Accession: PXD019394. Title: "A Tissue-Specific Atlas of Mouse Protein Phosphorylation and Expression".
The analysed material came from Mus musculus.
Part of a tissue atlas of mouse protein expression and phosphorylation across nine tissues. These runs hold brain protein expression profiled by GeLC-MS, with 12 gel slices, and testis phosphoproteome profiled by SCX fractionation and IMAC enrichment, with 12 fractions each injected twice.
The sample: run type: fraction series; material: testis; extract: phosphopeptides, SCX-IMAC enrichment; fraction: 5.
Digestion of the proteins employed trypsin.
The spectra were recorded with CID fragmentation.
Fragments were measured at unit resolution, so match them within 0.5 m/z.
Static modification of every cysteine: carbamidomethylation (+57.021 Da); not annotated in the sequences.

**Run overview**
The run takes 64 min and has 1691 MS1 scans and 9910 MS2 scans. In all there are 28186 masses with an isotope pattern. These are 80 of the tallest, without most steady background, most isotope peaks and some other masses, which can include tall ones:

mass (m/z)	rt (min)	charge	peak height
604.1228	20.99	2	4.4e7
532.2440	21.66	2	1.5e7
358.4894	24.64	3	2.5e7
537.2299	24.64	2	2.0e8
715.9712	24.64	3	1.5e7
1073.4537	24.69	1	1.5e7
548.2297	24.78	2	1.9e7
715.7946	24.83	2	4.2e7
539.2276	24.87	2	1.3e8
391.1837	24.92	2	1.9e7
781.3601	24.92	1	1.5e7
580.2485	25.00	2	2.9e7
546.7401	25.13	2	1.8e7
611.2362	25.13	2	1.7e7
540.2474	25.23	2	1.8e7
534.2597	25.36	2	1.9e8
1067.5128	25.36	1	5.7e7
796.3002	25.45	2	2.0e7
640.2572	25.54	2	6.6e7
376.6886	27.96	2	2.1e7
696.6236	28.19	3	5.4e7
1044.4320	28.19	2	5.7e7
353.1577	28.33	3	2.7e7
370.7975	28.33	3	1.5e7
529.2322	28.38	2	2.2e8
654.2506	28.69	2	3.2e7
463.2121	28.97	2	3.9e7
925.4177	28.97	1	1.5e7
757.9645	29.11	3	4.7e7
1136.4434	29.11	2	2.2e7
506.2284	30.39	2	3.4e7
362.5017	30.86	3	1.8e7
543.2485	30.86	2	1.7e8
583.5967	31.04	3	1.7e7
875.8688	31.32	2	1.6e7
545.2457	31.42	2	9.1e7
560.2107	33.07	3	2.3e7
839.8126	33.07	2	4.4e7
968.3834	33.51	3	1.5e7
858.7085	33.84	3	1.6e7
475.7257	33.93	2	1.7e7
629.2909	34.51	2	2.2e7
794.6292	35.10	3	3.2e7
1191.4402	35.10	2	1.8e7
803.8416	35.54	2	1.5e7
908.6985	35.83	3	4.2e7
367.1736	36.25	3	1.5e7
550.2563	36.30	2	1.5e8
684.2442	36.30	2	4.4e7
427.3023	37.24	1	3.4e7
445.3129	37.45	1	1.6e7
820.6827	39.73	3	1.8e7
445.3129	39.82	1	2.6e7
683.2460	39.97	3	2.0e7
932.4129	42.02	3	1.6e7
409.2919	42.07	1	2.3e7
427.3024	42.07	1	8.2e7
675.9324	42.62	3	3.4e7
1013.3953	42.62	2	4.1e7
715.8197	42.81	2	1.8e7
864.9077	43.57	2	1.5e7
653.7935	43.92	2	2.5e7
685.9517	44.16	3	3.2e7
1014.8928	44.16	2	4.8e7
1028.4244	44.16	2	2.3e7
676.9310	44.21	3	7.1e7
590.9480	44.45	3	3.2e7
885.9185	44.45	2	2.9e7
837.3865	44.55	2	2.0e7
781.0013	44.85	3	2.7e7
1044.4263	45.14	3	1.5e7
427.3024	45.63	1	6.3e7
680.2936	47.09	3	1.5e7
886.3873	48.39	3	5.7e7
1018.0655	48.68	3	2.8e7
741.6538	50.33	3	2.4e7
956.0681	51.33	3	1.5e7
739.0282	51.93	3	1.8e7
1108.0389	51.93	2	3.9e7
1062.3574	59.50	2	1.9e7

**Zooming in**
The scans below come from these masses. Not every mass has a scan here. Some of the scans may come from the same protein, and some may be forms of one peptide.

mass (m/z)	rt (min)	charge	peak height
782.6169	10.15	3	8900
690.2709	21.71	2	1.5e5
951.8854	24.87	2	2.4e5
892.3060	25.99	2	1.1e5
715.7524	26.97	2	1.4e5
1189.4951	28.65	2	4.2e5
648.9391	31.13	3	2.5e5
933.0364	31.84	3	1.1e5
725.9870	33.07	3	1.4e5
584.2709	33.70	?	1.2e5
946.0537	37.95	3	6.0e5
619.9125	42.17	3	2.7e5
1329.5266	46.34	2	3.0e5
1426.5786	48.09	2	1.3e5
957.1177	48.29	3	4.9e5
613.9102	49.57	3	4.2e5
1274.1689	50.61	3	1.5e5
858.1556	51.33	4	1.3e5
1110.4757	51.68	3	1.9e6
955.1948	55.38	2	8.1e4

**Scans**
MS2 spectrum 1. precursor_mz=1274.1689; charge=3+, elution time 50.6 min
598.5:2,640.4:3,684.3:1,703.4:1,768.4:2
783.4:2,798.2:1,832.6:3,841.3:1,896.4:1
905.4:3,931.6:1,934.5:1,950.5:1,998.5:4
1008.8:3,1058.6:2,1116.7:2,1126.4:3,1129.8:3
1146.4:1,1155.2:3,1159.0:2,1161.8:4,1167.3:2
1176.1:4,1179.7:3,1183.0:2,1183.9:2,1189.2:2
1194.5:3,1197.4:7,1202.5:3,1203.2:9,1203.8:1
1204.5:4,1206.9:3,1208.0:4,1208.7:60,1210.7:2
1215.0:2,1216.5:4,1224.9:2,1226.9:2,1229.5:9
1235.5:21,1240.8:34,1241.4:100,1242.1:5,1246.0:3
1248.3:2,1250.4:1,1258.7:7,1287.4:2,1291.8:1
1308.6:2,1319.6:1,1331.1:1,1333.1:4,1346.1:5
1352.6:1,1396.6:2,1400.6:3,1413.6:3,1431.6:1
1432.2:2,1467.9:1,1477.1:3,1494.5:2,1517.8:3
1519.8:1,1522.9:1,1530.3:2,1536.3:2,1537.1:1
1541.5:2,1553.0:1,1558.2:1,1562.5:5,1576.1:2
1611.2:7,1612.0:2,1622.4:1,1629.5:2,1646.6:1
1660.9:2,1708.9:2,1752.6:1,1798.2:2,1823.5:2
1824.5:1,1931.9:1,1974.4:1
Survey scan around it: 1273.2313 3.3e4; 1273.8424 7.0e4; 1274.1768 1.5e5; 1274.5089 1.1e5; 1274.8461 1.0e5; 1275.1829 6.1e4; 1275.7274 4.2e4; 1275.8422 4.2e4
Proposed peptides: {"EDN[Deamidated]SEGEEILEEVGGDPEEEDDHHMEFCRVCK": 0.20, "EDNSEGEEILEEVGGDPEEEDDHHMEFCRVCK as its M+1 isotope": 0.05, "something else": 0.75}
The extra dalton could be deamidation or an isotope peak.
Source protein: Chromodomain-helicase-DNA-binding protein 4 (Chd4, Q6PDQ2), if the peptide is right
Peak assignments (top candidate): y_7 at 998.5, y_25^2 at 1530.3, b_11-NH3 at 1229.5

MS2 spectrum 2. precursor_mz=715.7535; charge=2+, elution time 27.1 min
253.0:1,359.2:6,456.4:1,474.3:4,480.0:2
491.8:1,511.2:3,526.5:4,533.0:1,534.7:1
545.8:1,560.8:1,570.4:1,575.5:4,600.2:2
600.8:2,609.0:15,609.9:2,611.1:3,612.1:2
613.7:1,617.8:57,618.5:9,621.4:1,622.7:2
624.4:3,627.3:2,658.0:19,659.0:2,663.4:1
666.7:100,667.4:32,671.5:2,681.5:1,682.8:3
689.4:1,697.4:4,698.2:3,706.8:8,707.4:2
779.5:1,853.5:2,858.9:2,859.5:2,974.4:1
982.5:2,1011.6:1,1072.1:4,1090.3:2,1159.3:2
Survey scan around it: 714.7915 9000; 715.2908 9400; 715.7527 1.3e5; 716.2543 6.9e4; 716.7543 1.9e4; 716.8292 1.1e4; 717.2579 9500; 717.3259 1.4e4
Proposed peptides: {"GGS[Phospho]S[Phospho]EELHDSPR": 0.99}
Source protein: Hepatoma-derived growth factor-related protein 2 (Hdgfl2, Q3UMU9)
Peak assignments: y_3 +SPR at 359.2, y_4 +D at 474.3, y_5 +H at 611.1, y_7 +EL at 853.5, y_8 +E at 982.5, y_9^2 +S[Phospho] at 575.5, b_9 at 1072.1, y_9-H3PO4^2 at 526.5, b_6-H3PO4 at 609.0, b_9-H3PO4 at 974.4, precursor-H3PO4^2 at 666.7, precursor-H2O^2 at 706.8, b_6-H3PO4 13C at 609.9

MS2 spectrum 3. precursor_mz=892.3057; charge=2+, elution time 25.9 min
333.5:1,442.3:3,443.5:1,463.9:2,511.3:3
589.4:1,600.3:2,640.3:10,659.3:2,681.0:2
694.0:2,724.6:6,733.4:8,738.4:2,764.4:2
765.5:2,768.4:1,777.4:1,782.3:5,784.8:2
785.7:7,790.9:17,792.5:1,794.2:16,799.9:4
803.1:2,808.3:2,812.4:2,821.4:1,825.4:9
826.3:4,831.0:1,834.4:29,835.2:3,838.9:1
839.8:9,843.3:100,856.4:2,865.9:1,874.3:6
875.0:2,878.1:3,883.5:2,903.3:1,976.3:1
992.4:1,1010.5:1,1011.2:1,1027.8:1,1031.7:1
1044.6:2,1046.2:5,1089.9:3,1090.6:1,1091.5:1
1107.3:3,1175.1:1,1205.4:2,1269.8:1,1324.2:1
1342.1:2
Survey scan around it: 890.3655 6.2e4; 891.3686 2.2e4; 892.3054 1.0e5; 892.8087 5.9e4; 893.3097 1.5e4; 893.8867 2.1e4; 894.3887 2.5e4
Proposed peptides: {"TRLAS[Phospho]ES[Phospho]ANDDNEDS": 0.90, "T[Phospho]RLASES[Phospho]ANDDNEDS": 0.10}
Positional isomers that this scan does not fully resolve.
Source protein: Hepatoma-derived growth factor-related protein 2 (Hdgfl2, Q3UMU9)
Peak assignments (top candidate): y_6 at 694.0, y_9 +S[Phospho]AN at 1046.2, y_11 +S[Phospho]E at 1342.1, b_4 at 442.3, b_6 +S[Phospho]E at 738.4, b_13^2 at 782.3, b_14^2 +D at 839.8, b_5-H3PO4 at 511.3, b_6-H3PO4 at 640.3, b_8-H3PO4 at 878.1, b_9-H3PO4 at 992.4, b_10-H3PO4 at 1107.3, b_13-H3PO4^2 at 733.4, b_14-H3PO4^2 at 790.9, precursor-H3PO4^2 at 843.3

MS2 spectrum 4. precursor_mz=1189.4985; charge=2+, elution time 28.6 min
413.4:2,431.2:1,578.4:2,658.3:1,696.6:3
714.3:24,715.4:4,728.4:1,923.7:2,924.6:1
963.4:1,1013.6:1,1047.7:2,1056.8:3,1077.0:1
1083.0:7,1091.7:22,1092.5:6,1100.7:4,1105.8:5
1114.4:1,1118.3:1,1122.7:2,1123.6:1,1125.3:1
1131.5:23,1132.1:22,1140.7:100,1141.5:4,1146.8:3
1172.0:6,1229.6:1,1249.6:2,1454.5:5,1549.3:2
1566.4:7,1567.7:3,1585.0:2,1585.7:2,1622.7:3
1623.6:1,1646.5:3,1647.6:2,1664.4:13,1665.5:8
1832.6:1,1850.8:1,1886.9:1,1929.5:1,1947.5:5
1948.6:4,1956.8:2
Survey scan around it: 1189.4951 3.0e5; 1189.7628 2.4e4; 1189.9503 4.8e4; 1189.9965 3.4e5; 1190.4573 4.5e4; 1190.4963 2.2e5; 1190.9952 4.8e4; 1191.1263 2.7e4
Proposed peptides: {"APRS[Phospho]PS[Phospho]PAPENTPSDPADQGAR": 0.98}
Source protein: Zinc finger protein ZFPM1 (Zfpm1, O35615)
Peak assignments: y_7 at 714.3, y_14 at 1454.5, y_16 +PA at 1622.7, y_20^2 at 1105.8, b_15 at 1664.4, b_17 +PA at 1832.6, b_18 +D at 1947.5, b_10-H2O at 1132.1, b_15-H3PO4 at 1566.4, b_15-H2O at 1646.5, precursor-H3PO4^2 at 1140.7, y_7 13C at 715.4, y_16 13C at 1623.6, b_15 13C at 1665.5, b_18 13C at 1948.6

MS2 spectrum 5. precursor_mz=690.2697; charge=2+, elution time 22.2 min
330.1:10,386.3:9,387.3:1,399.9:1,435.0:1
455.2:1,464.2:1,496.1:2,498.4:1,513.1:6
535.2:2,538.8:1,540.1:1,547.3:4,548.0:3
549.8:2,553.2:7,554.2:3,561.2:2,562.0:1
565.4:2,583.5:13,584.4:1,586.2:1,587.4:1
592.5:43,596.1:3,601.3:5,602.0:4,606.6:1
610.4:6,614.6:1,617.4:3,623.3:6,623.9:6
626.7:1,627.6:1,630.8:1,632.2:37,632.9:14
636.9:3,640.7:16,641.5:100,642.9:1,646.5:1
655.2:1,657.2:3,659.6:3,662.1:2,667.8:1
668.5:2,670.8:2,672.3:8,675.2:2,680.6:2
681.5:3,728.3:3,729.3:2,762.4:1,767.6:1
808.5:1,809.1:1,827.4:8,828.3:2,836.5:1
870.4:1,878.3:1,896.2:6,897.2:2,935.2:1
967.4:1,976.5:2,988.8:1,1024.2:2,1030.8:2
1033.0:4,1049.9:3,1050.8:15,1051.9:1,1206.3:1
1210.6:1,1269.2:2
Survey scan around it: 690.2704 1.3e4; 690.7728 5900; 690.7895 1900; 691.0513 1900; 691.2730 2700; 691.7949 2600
Proposed peptides: {"TSS[Phospho]SERVS[Phospho]PGGR": 0.55, "something else": 0.45}
Source protein: Echinoderm microtubule-associated protein-like 1 (Eml1, Q05BC3), if the peptide is right
Peak assignments: y_4 at 386.3, y_5 +S[Phospho] at 553.2, b_6 at 728.3, b_7 +V at 827.4, y_5-H2O at 535.2, y_10-H3PO4^2 at 547.3, b_8-H3PO4 at 896.2, precursor-H3PO4^2 at 641.5, precursor-H2O^2 at 681.5, y_4 13C at 387.3, b_7 13C at 828.3, b_8-H3PO4 13C at 897.2

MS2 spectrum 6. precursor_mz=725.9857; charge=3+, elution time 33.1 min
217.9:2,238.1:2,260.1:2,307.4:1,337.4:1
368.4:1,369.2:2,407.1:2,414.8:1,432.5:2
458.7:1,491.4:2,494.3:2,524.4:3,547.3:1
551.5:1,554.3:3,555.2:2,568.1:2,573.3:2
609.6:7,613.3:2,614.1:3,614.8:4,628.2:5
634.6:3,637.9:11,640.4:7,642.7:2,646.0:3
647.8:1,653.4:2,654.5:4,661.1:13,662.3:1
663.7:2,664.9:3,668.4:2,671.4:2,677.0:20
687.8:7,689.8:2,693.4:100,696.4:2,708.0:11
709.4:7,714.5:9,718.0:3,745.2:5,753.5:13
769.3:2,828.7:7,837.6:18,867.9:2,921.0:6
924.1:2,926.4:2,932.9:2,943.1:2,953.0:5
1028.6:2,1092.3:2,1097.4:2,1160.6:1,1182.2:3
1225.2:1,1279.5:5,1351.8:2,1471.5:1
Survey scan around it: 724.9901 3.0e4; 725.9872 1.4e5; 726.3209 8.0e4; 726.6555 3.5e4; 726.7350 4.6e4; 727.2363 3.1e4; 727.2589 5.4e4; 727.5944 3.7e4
Proposed peptides: {"S[Phospho]PAS[Phospho]PAPEAVQRPEPTEPR": 0.85, "something else": 0.15}
Source protein: Protein kintoun (Dnaaf2, Q8BPI1)
Peak assignments: y_8^2 at 491.4, y_11 +AVQ at 1279.5, y_11^2 at 640.4, y_13^2 +PE at 753.5, y_15^2 +PA at 837.6, y_16^2 +S[Phospho] at 921.0, b_12 at 1351.8, b_3-H3PO4 at 238.1, b_6-H3PO4 at 573.3, b_11-H3PO4 at 1097.4, y_18-H3PO4^3 or y_17^3 at 637.9, precursor-H3PO4^3 at 693.4

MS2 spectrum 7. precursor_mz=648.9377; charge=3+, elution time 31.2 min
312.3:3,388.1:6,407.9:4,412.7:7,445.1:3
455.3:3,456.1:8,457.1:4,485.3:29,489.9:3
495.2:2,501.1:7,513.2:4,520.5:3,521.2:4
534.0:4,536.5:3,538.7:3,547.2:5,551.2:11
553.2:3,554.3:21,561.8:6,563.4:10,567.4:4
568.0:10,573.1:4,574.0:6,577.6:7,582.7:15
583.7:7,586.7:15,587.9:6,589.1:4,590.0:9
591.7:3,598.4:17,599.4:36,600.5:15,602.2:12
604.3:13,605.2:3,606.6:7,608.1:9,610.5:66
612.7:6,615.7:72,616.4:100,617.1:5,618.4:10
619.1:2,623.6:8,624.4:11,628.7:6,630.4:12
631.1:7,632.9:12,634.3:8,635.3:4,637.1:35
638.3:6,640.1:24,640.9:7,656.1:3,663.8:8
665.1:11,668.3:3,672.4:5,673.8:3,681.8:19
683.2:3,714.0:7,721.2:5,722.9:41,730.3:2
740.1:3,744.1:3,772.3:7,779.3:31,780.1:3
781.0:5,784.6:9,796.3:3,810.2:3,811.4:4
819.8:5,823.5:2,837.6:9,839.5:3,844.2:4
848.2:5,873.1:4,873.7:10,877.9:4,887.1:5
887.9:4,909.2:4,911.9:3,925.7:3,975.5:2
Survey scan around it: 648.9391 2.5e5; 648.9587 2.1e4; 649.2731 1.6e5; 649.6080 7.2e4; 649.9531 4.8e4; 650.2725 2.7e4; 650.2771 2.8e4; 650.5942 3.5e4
Proposed peptides: {"AGAGMITQHS[Phospho]STAS[Phospho]PVNR": 0.35, "AGAGMITQHSS[Phospho]TAS[Phospho]PVNR": 0.30, "AGAGMITQHSST[Phospho]AS[Phospho]PVNR": 0.15, "AGAGMITQHS[Phospho]ST[Phospho]ASPVNR": 0.05}
Positional isomers that this scan does not fully resolve.
Source protein: SAFB-like transcription modulator (Sltm, Q8CH25)
Peak assignments (top candidate): y_4 at 485.3, y_10^2 at 608.1, y_12^2 +TQ at 722.9, y_15^2 +GMI at 873.7, y_15^3 at 582.7, b_6 at 501.1, b_7 +T at 602.2, y_5-H3PO4 at 554.3, y_10-H2O^2 at 599.4, b_13-H3PO4^2 at 598.4, b_14-H3PO4^2 at 681.8, y_13^2 or b_15^2 at 779.3, precursor-H3PO4^3 at 616.4

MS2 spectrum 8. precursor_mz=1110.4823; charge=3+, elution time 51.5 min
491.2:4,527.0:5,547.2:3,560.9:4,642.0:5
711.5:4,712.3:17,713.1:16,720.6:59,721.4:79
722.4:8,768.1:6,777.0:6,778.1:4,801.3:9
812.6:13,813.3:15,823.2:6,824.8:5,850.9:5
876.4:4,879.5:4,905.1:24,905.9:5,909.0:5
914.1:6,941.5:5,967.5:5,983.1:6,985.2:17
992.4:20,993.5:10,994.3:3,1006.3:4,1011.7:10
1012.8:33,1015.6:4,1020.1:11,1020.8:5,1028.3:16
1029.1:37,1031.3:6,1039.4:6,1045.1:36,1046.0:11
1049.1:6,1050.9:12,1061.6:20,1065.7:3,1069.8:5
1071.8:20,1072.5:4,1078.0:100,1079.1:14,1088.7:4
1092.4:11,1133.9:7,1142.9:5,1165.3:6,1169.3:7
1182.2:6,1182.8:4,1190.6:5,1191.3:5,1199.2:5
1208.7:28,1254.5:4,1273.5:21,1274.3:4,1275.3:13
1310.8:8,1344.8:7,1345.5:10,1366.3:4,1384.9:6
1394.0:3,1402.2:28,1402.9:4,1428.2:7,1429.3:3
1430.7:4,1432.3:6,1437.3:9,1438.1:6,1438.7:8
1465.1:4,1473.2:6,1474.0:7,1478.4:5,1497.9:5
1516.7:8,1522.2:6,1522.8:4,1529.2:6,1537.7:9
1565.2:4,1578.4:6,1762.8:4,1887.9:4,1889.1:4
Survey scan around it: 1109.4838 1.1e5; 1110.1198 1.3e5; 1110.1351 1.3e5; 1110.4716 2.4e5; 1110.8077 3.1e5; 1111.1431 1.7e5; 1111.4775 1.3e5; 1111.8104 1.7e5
Proposed peptides: {"[Carbamyl]-AAAEAANCIMEVSCGQAESSEKPNAEDMTSK": 0.60, "something else": 0.40}
Source protein: Isoform 2 of Protein arginine N-methyltransferase 1 (Prmt1, Q9JIF0-2) (or a close relative), if the peptide is right
Peak assignments: y_9 at 992.4, y_13^2 at 712.3, y_15^2 +AE at 812.6, y_16^2 +Q at 876.4, y_17^2 +G at 905.1, y_18^2 +C at 985.2, y_20^2 +VS at 1078.0, y_26^2 at 1437.3, b_24^2 at 1275.3, b_25^2 +A at 1310.8, y_19^2 or b_10-H2O at 1028.3, y_9 13C at 993.5

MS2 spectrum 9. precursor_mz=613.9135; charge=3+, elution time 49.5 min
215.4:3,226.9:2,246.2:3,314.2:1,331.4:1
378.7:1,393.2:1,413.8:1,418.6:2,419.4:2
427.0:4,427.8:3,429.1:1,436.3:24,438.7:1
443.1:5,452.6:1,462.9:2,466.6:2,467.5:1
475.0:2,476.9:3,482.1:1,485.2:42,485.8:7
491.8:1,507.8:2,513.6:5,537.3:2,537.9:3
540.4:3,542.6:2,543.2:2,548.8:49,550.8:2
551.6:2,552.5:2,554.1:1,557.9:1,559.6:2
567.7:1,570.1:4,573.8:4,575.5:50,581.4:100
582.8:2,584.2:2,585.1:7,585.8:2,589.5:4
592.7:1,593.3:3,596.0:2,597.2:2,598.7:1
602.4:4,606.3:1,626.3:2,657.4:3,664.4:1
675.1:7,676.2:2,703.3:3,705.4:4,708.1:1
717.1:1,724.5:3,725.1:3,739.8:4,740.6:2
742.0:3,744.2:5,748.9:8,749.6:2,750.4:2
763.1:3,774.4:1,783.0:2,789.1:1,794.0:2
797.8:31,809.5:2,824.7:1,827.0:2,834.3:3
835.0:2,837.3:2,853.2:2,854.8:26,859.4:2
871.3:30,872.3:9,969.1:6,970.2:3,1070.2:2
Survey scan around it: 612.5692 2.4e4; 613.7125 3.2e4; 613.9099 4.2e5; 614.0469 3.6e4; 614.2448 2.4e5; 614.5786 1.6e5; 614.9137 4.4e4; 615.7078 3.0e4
Proposed peptides: {"MNFVHIEPS[Phospho]FESS[Phospho]R": 0.50, "MNFVHIEPS[Phospho]FES[Phospho]SR": 0.45}
Positional isomers that this scan does not fully resolve.
Source protein: HORMA domain-containing protein 2 (Hormad2, Q5SQP1)
Peak assignments (top candidate): y_5 at 705.4, y_12^2 at 797.8, y_13^2 +N at 854.8, b_2 +MN at 246.2, b_7 at 871.3, y_12-H3PO4^2 at 748.9, b_11-H3PO4^2 at 657.4, b_7^2 or y_7-H3PO4^2 at 436.3, y_7^2 or b_8^2 at 485.2, precursor-H3PO4^3 at 581.4

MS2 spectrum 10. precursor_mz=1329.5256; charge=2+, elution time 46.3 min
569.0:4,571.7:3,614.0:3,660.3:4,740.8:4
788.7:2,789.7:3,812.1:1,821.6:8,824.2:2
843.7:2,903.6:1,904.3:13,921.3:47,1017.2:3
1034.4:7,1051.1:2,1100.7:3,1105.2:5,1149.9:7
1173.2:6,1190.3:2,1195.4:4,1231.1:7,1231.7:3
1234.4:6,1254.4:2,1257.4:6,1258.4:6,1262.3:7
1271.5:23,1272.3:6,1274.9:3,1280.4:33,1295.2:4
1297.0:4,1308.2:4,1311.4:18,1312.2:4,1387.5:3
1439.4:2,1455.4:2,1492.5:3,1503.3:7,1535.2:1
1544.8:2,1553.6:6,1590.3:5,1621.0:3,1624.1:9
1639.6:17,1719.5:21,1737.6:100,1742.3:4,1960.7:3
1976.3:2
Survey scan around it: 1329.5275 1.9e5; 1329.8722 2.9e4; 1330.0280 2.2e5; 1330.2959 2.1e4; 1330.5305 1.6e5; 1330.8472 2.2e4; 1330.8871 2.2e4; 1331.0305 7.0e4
Proposed peptides: {"IKEAS[Phospho]PESEDEEEALPCTDWEN": 0.80, "IKEASPES[Phospho]EDEEEALPCTDWEN": 0.10}
Positional isomers that this scan does not fully resolve.
Source protein: Junction-mediating and -regulatory protein (Jmy, Q9QXM1)
Peak assignments (top candidate): y_7 at 921.3, y_9 +AL at 1105.2, y_10 +E at 1234.4, y_12 +EE at 1492.5, b_13 at 1553.6, b_15 +AL at 1737.6, y_8-NH3 at 1017.2, b_13-H3PO4 at 1455.4, b_15-H3PO4 at 1639.6, b_20-H3PO4^2 at 1149.9, b_8-H2O or y_7-NH3 at 904.3, b_15-H2O or y_14-NH3 at 1719.5, precursor-H3PO4^2 at 1280.4

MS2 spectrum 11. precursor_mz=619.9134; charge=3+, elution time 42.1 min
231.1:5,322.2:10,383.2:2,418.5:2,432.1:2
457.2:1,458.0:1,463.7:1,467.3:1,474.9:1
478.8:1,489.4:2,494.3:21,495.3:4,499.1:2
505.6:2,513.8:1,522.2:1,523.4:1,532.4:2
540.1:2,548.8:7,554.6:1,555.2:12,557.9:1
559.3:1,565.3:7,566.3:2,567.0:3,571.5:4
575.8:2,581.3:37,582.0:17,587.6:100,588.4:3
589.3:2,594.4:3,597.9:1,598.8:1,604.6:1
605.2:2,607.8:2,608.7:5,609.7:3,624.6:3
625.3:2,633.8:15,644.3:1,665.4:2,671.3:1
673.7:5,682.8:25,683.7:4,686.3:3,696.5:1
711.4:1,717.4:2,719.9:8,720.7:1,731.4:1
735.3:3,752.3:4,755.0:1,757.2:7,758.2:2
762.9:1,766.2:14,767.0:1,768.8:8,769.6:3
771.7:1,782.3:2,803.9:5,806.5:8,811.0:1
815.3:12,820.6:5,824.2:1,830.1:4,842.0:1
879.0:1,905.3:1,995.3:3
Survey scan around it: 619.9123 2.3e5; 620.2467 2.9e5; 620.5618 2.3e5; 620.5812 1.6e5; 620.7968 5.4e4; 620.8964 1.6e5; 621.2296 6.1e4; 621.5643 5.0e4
Proposed peptides: {"S[Phospho]LERPSSSAS[Phospho]MAGDFR": 0.30, "SLERPS[Phospho]SSAS[Phospho]MAGDFR": 0.25, "SLERPSSS[Phospho]AS[Phospho]MAGDFR": 0.20, "SLERPSS[Phospho]SAS[Phospho]MAGDFR": 0.10, "something else": 0.15}
Positional isomers that this scan does not fully resolve.
Source protein: Sorbin and SH3 domain containing 2 (Sorbs2, B2RXQ9)
Peak assignments (top candidate): y_2 +FR at 322.2, y_4 +GD at 494.3, y_10^2 at 555.2, b_10^2 at 581.3, b_12^2 +MA at 682.8, b_14^2 +GD at 768.8, b_12-H3PO4^2 at 633.8, b_14-H3PO4^2 at 719.9, precursor-H3PO4^3 at 587.6, y_4 13C at 495.3

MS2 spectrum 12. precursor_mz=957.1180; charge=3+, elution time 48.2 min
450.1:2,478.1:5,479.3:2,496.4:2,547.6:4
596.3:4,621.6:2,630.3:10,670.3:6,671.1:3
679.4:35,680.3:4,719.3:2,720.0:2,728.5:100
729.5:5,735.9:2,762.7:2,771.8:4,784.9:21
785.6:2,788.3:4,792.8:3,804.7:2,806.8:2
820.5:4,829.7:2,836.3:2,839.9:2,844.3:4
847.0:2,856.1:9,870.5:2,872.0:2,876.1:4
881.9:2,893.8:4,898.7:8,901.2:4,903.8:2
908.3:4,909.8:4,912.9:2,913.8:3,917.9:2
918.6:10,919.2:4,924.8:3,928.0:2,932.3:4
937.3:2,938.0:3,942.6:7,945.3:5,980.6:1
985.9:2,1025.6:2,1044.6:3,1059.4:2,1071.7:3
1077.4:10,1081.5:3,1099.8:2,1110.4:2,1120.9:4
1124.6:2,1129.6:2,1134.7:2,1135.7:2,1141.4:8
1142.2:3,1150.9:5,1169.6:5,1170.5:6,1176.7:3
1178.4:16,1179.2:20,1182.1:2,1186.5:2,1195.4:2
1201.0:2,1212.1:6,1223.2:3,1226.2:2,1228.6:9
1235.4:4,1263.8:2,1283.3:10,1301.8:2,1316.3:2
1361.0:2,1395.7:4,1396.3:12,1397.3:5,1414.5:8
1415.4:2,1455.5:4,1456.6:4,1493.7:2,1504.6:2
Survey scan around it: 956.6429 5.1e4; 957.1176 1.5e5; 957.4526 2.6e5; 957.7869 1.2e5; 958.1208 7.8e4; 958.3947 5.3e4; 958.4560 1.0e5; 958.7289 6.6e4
Proposed peptides: {"EPTSVSDSENIAAIPS[Phospho]PVTS[Phospho]PVLSRR": 0.80, "EPTSVSDSENIAAIPS[Phospho]PVT[Phospho]SPVLSRR": 0.10}
Positional isomers that this scan does not fully resolve.
Source protein: Phospholipase DDHD1 (Ddhd1, Q80YA3)
Peak assignments (top candidate): y_5 at 630.3, y_12^2 at 728.5, y_13^2 +I at 784.9, y_14^2 +A at 820.5, y_15^2 +A at 856.1, y_19^2 at 1077.4, y_21^2 +SD at 1178.4, y_22^2 +V at 1228.6, b_9 at 932.3, y_12-H3PO4^2 at 679.4

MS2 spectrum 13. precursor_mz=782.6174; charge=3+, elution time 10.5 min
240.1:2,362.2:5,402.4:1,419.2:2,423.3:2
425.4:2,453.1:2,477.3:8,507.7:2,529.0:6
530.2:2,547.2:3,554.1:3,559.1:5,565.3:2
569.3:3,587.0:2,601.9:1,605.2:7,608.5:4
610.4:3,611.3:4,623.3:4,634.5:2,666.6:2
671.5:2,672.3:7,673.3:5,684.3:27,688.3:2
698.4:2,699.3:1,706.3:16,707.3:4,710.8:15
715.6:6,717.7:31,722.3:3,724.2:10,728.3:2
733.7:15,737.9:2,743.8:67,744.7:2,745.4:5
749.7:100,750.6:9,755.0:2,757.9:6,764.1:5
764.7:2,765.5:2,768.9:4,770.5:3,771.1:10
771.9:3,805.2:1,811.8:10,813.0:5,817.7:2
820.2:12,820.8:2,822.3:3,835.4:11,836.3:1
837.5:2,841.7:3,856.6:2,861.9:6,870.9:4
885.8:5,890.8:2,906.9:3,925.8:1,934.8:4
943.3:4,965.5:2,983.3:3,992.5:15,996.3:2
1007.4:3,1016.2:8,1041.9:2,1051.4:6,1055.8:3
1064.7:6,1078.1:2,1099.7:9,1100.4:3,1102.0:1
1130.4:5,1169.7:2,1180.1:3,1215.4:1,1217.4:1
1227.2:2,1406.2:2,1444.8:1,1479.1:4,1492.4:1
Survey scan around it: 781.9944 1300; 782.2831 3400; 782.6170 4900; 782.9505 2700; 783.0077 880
Proposed peptides: {"TDDSQEKT[Phospho]DDS[Phospho]QETQDSQK as its M+1 isotope": 0.85, "TDDS[Phospho]QEKTDDS[Phospho]QETQDSQK as its M+1 isotope": 0.15}
Positional isomers that this scan does not fully resolve.
Source protein: DNA replication licensing factor MCM3 (Mcm3, P25206)
Peak assignments (top candidate): y_3 +SQK at 362.2, y_4 +D at 477.3, y_5 +Q at 605.2, y_6 +T at 706.3, y_9 +S[Phospho]QE at 1130.4, y_10^2 +D at 623.3, y_16^2 at 1007.4, b_4 at 419.2, b_5 +Q at 547.2, b_9 at 1100.4, b_10 +D at 1215.4, b_10^2 at 608.5, b_13^2 +S[Phospho]QE at 820.2, b_14^2 +T at 870.9, b_15^2 +Q at 934.8, b_16^2 +D at 992.5, b_18^2 +SQ at 1099.7, y_6-H2O at 688.3, y_12-H3PO4^2 at 722.3, y_17-H3PO4^2 at 1016.2, b_10-H3PO4^2 at 559.1, b_15-H3PO4^2 at 885.8, b_16-H3PO4^2 at 943.3, y_12^2 or b_13-H3PO4^2 at 771.1, y_7 or y_13^2 at 835.4, precursor-H3PO4^3 at 749.7, y_6 13C at 707.3

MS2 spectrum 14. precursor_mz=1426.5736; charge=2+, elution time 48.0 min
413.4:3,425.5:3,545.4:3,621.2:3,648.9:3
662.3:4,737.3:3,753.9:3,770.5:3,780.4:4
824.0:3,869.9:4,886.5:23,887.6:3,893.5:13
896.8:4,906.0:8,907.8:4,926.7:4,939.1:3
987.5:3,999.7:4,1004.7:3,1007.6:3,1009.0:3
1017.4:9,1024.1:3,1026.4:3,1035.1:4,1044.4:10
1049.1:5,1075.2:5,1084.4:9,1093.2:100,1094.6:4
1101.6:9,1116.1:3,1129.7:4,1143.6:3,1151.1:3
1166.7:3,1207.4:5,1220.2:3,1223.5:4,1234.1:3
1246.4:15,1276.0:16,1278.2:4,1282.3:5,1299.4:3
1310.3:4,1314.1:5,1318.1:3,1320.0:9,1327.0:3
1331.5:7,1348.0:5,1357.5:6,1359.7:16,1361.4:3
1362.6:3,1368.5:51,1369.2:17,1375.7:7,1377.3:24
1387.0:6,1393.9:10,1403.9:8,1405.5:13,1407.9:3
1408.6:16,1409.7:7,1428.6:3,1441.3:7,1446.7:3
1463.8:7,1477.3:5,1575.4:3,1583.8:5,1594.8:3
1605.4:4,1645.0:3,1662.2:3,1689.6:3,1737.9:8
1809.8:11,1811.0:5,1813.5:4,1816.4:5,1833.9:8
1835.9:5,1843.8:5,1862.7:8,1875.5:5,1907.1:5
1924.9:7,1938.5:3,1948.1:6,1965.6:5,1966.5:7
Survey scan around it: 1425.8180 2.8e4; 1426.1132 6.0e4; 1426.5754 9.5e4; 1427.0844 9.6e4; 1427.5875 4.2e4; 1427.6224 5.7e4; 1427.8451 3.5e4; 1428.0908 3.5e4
Proposed peptides: {"DGESYDPYDFSEAETQMPQVHT[Phospho]PK as its M+1 isotope": 0.99}
Source protein: DNA replication licensing factor MCM3 (Mcm3, P25206)
Peak assignments: y_7 at 886.5, y_8 +M at 1017.4, y_10 +TQ at 1246.4, y_11 +E at 1375.7, y_12 +A at 1446.7, y_15 +FSE at 1809.8, y_16 +D at 1924.9, y_18^2 +PY at 1093.2, y_21^2 +SYD at 1276.0, y_23^2 +GE at 1368.5, b_12 at 1405.5, b_17 at 1965.6, y_12-H2O at 1428.6, y_19-H3PO4^2 at 1101.6, y_23-H3PO4^2 at 1320.0, y_23-H2O^2 at 1359.7, y_17^2 or y_18-H3PO4^2 at 1044.4, y_7 13C at 887.6, y_15 13C at 1811.0, b_17 13C at 1966.5

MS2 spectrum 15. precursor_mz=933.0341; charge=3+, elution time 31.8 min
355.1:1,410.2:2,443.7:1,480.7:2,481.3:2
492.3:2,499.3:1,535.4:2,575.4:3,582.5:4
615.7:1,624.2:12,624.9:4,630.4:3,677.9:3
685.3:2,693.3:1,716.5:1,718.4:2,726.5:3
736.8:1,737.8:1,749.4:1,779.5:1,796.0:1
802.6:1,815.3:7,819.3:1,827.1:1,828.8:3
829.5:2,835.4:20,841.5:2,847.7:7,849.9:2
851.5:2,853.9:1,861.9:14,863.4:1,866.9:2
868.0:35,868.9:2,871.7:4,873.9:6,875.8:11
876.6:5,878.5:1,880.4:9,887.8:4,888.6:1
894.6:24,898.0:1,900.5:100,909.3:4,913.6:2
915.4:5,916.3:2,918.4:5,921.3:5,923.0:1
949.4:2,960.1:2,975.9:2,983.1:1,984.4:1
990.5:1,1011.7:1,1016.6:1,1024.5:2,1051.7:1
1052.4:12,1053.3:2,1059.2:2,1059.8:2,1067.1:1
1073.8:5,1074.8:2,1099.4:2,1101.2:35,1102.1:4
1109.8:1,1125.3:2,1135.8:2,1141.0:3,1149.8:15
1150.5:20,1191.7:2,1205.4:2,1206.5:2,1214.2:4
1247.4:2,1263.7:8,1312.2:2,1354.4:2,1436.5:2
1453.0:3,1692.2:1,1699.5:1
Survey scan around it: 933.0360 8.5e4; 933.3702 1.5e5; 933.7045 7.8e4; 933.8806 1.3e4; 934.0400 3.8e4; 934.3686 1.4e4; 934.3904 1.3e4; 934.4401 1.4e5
Proposed peptides: {"ASGPGEPGPQAPS[Phospho]RT[Phospho]PS[Phospho]PHS[Phospho]PNPVR": 0.80, "something else": 0.20}
Source protein: Zinc finger protein ZFPM1 (Zfpm1, O35615), if the peptide is right
Peak assignments: y_5 at 582.5, y_9 at 1150.5, y_10^2 +P at 624.2, y_23^3 at 880.4, b_24^2 at 1312.2, y_10-H3PO4^2 at 575.4, y_14-H3PO4^2 at 875.8, y_19-H2O^2 at 1141.0, b_6-H2O at 481.3, b_16-H2O^2 at 815.3, b_19-H3PO4^2 at 975.9, b_20-H3PO4^2 at 1059.8, b_20-H2O^2 at 1099.4, y_9-H3PO4 or y_18-H3PO4^2 at 1052.4, y_18^2 or y_19-H3PO4^2 at 1101.2, y_19^2 or y_10-H3PO4 at 1149.8, precursor-H3PO4^3 at 900.5

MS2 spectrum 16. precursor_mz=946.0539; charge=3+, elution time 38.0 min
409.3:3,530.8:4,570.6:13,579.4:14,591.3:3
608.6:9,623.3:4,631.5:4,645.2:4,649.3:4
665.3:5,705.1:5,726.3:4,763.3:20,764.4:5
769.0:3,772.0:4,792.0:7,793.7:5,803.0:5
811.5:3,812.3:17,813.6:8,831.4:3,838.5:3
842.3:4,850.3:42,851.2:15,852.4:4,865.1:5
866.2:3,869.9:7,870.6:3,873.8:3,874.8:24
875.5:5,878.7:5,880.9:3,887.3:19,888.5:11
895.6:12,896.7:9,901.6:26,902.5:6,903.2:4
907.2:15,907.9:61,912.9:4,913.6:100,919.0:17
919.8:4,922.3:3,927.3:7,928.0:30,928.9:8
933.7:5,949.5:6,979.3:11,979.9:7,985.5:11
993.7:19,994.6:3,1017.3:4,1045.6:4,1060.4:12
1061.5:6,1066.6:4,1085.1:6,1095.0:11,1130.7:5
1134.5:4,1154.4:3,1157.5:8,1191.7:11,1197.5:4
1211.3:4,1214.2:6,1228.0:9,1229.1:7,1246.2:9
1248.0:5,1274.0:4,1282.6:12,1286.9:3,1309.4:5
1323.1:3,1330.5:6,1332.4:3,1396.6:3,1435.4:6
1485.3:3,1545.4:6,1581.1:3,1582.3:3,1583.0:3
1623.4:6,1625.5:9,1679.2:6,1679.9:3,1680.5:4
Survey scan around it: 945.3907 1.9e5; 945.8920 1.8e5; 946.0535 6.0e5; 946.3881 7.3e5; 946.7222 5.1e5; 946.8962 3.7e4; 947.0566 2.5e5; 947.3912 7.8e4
Proposed peptides: {"AAAAGLGHPSS[Phospho]PGGS[Phospho]EDGPPISGDEDTAR": 0.70, "AAAAGLGHPS[Phospho]SPGGS[Phospho]EDGPPISGDEDTAR": 0.30}
Positional isomers that this scan does not fully resolve.
Source protein: AT-rich interactive domain-containing protein 3A (Arid3a, Q62431)
Peak assignments (top candidate): y_5 at 591.3, y_7 +GD at 763.3, y_8 +S at 850.3, y_10 +PI at 1060.4, y_11 +P at 1157.5, y_11^2 at 579.4, y_15 at 1625.5, y_15^2 at 813.6, y_18^2 +PGG at 919.0, y_23^2 at 1191.7, y_24^2 +L at 1248.0, b_8 at 649.3, b_13 at 1154.4, y_25-H3PO4^2 at 1228.0, b_28-H3PO4^2 at 1282.6, precursor-H3PO4^3 at 913.6, y_8 13C at 851.2, y_10 13C at 1061.5

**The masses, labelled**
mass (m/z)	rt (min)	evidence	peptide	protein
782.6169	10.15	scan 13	TDDSQEKT[Phospho]DDS[Phospho]QETQDSQK as its M+1 isotope (site uncertain)	Mcm3
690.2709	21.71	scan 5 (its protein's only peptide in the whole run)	TSS[Phospho]SERVS[Phospho]PGGR (uncertain)	Eml1, if the peptide is right (rests on one peptide)
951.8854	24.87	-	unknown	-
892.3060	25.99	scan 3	TRLAS[Phospho]ES[Phospho]ANDDNEDS (site uncertain)	Hdgfl2
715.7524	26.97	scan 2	GGS[Phospho]S[Phospho]EELHDSPR	Hdgfl2
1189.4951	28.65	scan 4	APRS[Phospho]PS[Phospho]PAPENTPSDPADQGAR	Zfpm1
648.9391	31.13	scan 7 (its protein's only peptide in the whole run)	AGAGMITQHS[Phospho]STAS[Phospho]PVNR (site uncertain)	Sltm (rests on one peptide)
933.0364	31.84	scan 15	ASGPGEPGPQAPS[Phospho]RT[Phospho]PS[Phospho]PHS[Phospho]PNPVR (uncertain)	Zfpm1, if the peptide is right
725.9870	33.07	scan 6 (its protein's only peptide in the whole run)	S[Phospho]PAS[Phospho]PAPEAVQRPEPTEPR	Dnaaf2 (rests on one peptide)
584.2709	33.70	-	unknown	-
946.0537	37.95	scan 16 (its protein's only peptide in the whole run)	AAAAGLGHPSS[Phospho]PGGS[Phospho]EDGPPISGDEDTAR (site uncertain)	Arid3a (rests on one peptide)
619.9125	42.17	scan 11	S[Phospho]LERPSSSAS[Phospho]MAGDFR (site uncertain)	Sorbs2
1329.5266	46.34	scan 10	IKEAS[Phospho]PESEDEEEALPCTDWEN (site uncertain)	Jmy
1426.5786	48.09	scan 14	DGESYDPYDFSEAETQMPQVHT[Phospho]PK as its M+1 isotope	Mcm3
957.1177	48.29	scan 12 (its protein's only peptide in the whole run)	EPTSVSDSENIAAIPS[Phospho]PVTS[Phospho]PVLSRR (site uncertain)	Ddhd1 (rests on one peptide)
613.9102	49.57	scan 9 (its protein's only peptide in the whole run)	MNFVHIEPS[Phospho]FESS[Phospho]R (site uncertain)	Hormad2 (rests on one peptide)
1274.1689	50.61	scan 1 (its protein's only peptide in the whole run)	EDN[Deamidated]SEGEEILEEVGGDPEEEDDHHMEFCRVCK (only a guess)	Chd4, if the peptide is right (rests on one peptide)
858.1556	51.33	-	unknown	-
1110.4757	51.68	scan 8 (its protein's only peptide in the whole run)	[Carbamyl]-AAAEAANCIMEVSCGQAESSEKPNAEDMTSK (uncertain)	Prmt1 (or a close relative), if the peptide is right (rests on one peptide)
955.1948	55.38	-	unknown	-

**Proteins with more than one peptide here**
- Scans 2 and 3: 2 peptides of Hepatoma-derived growth factor-related protein 2 (Hdgfl2, Q3UMU9). These scans cover residues 626-637 and 655-669 of its 669 residues.
- Scans 13 and 14: 2 peptides of DNA replication licensing factor MCM3 (Mcm3, P25206). These scans cover residues 698-740 of its 812 residues.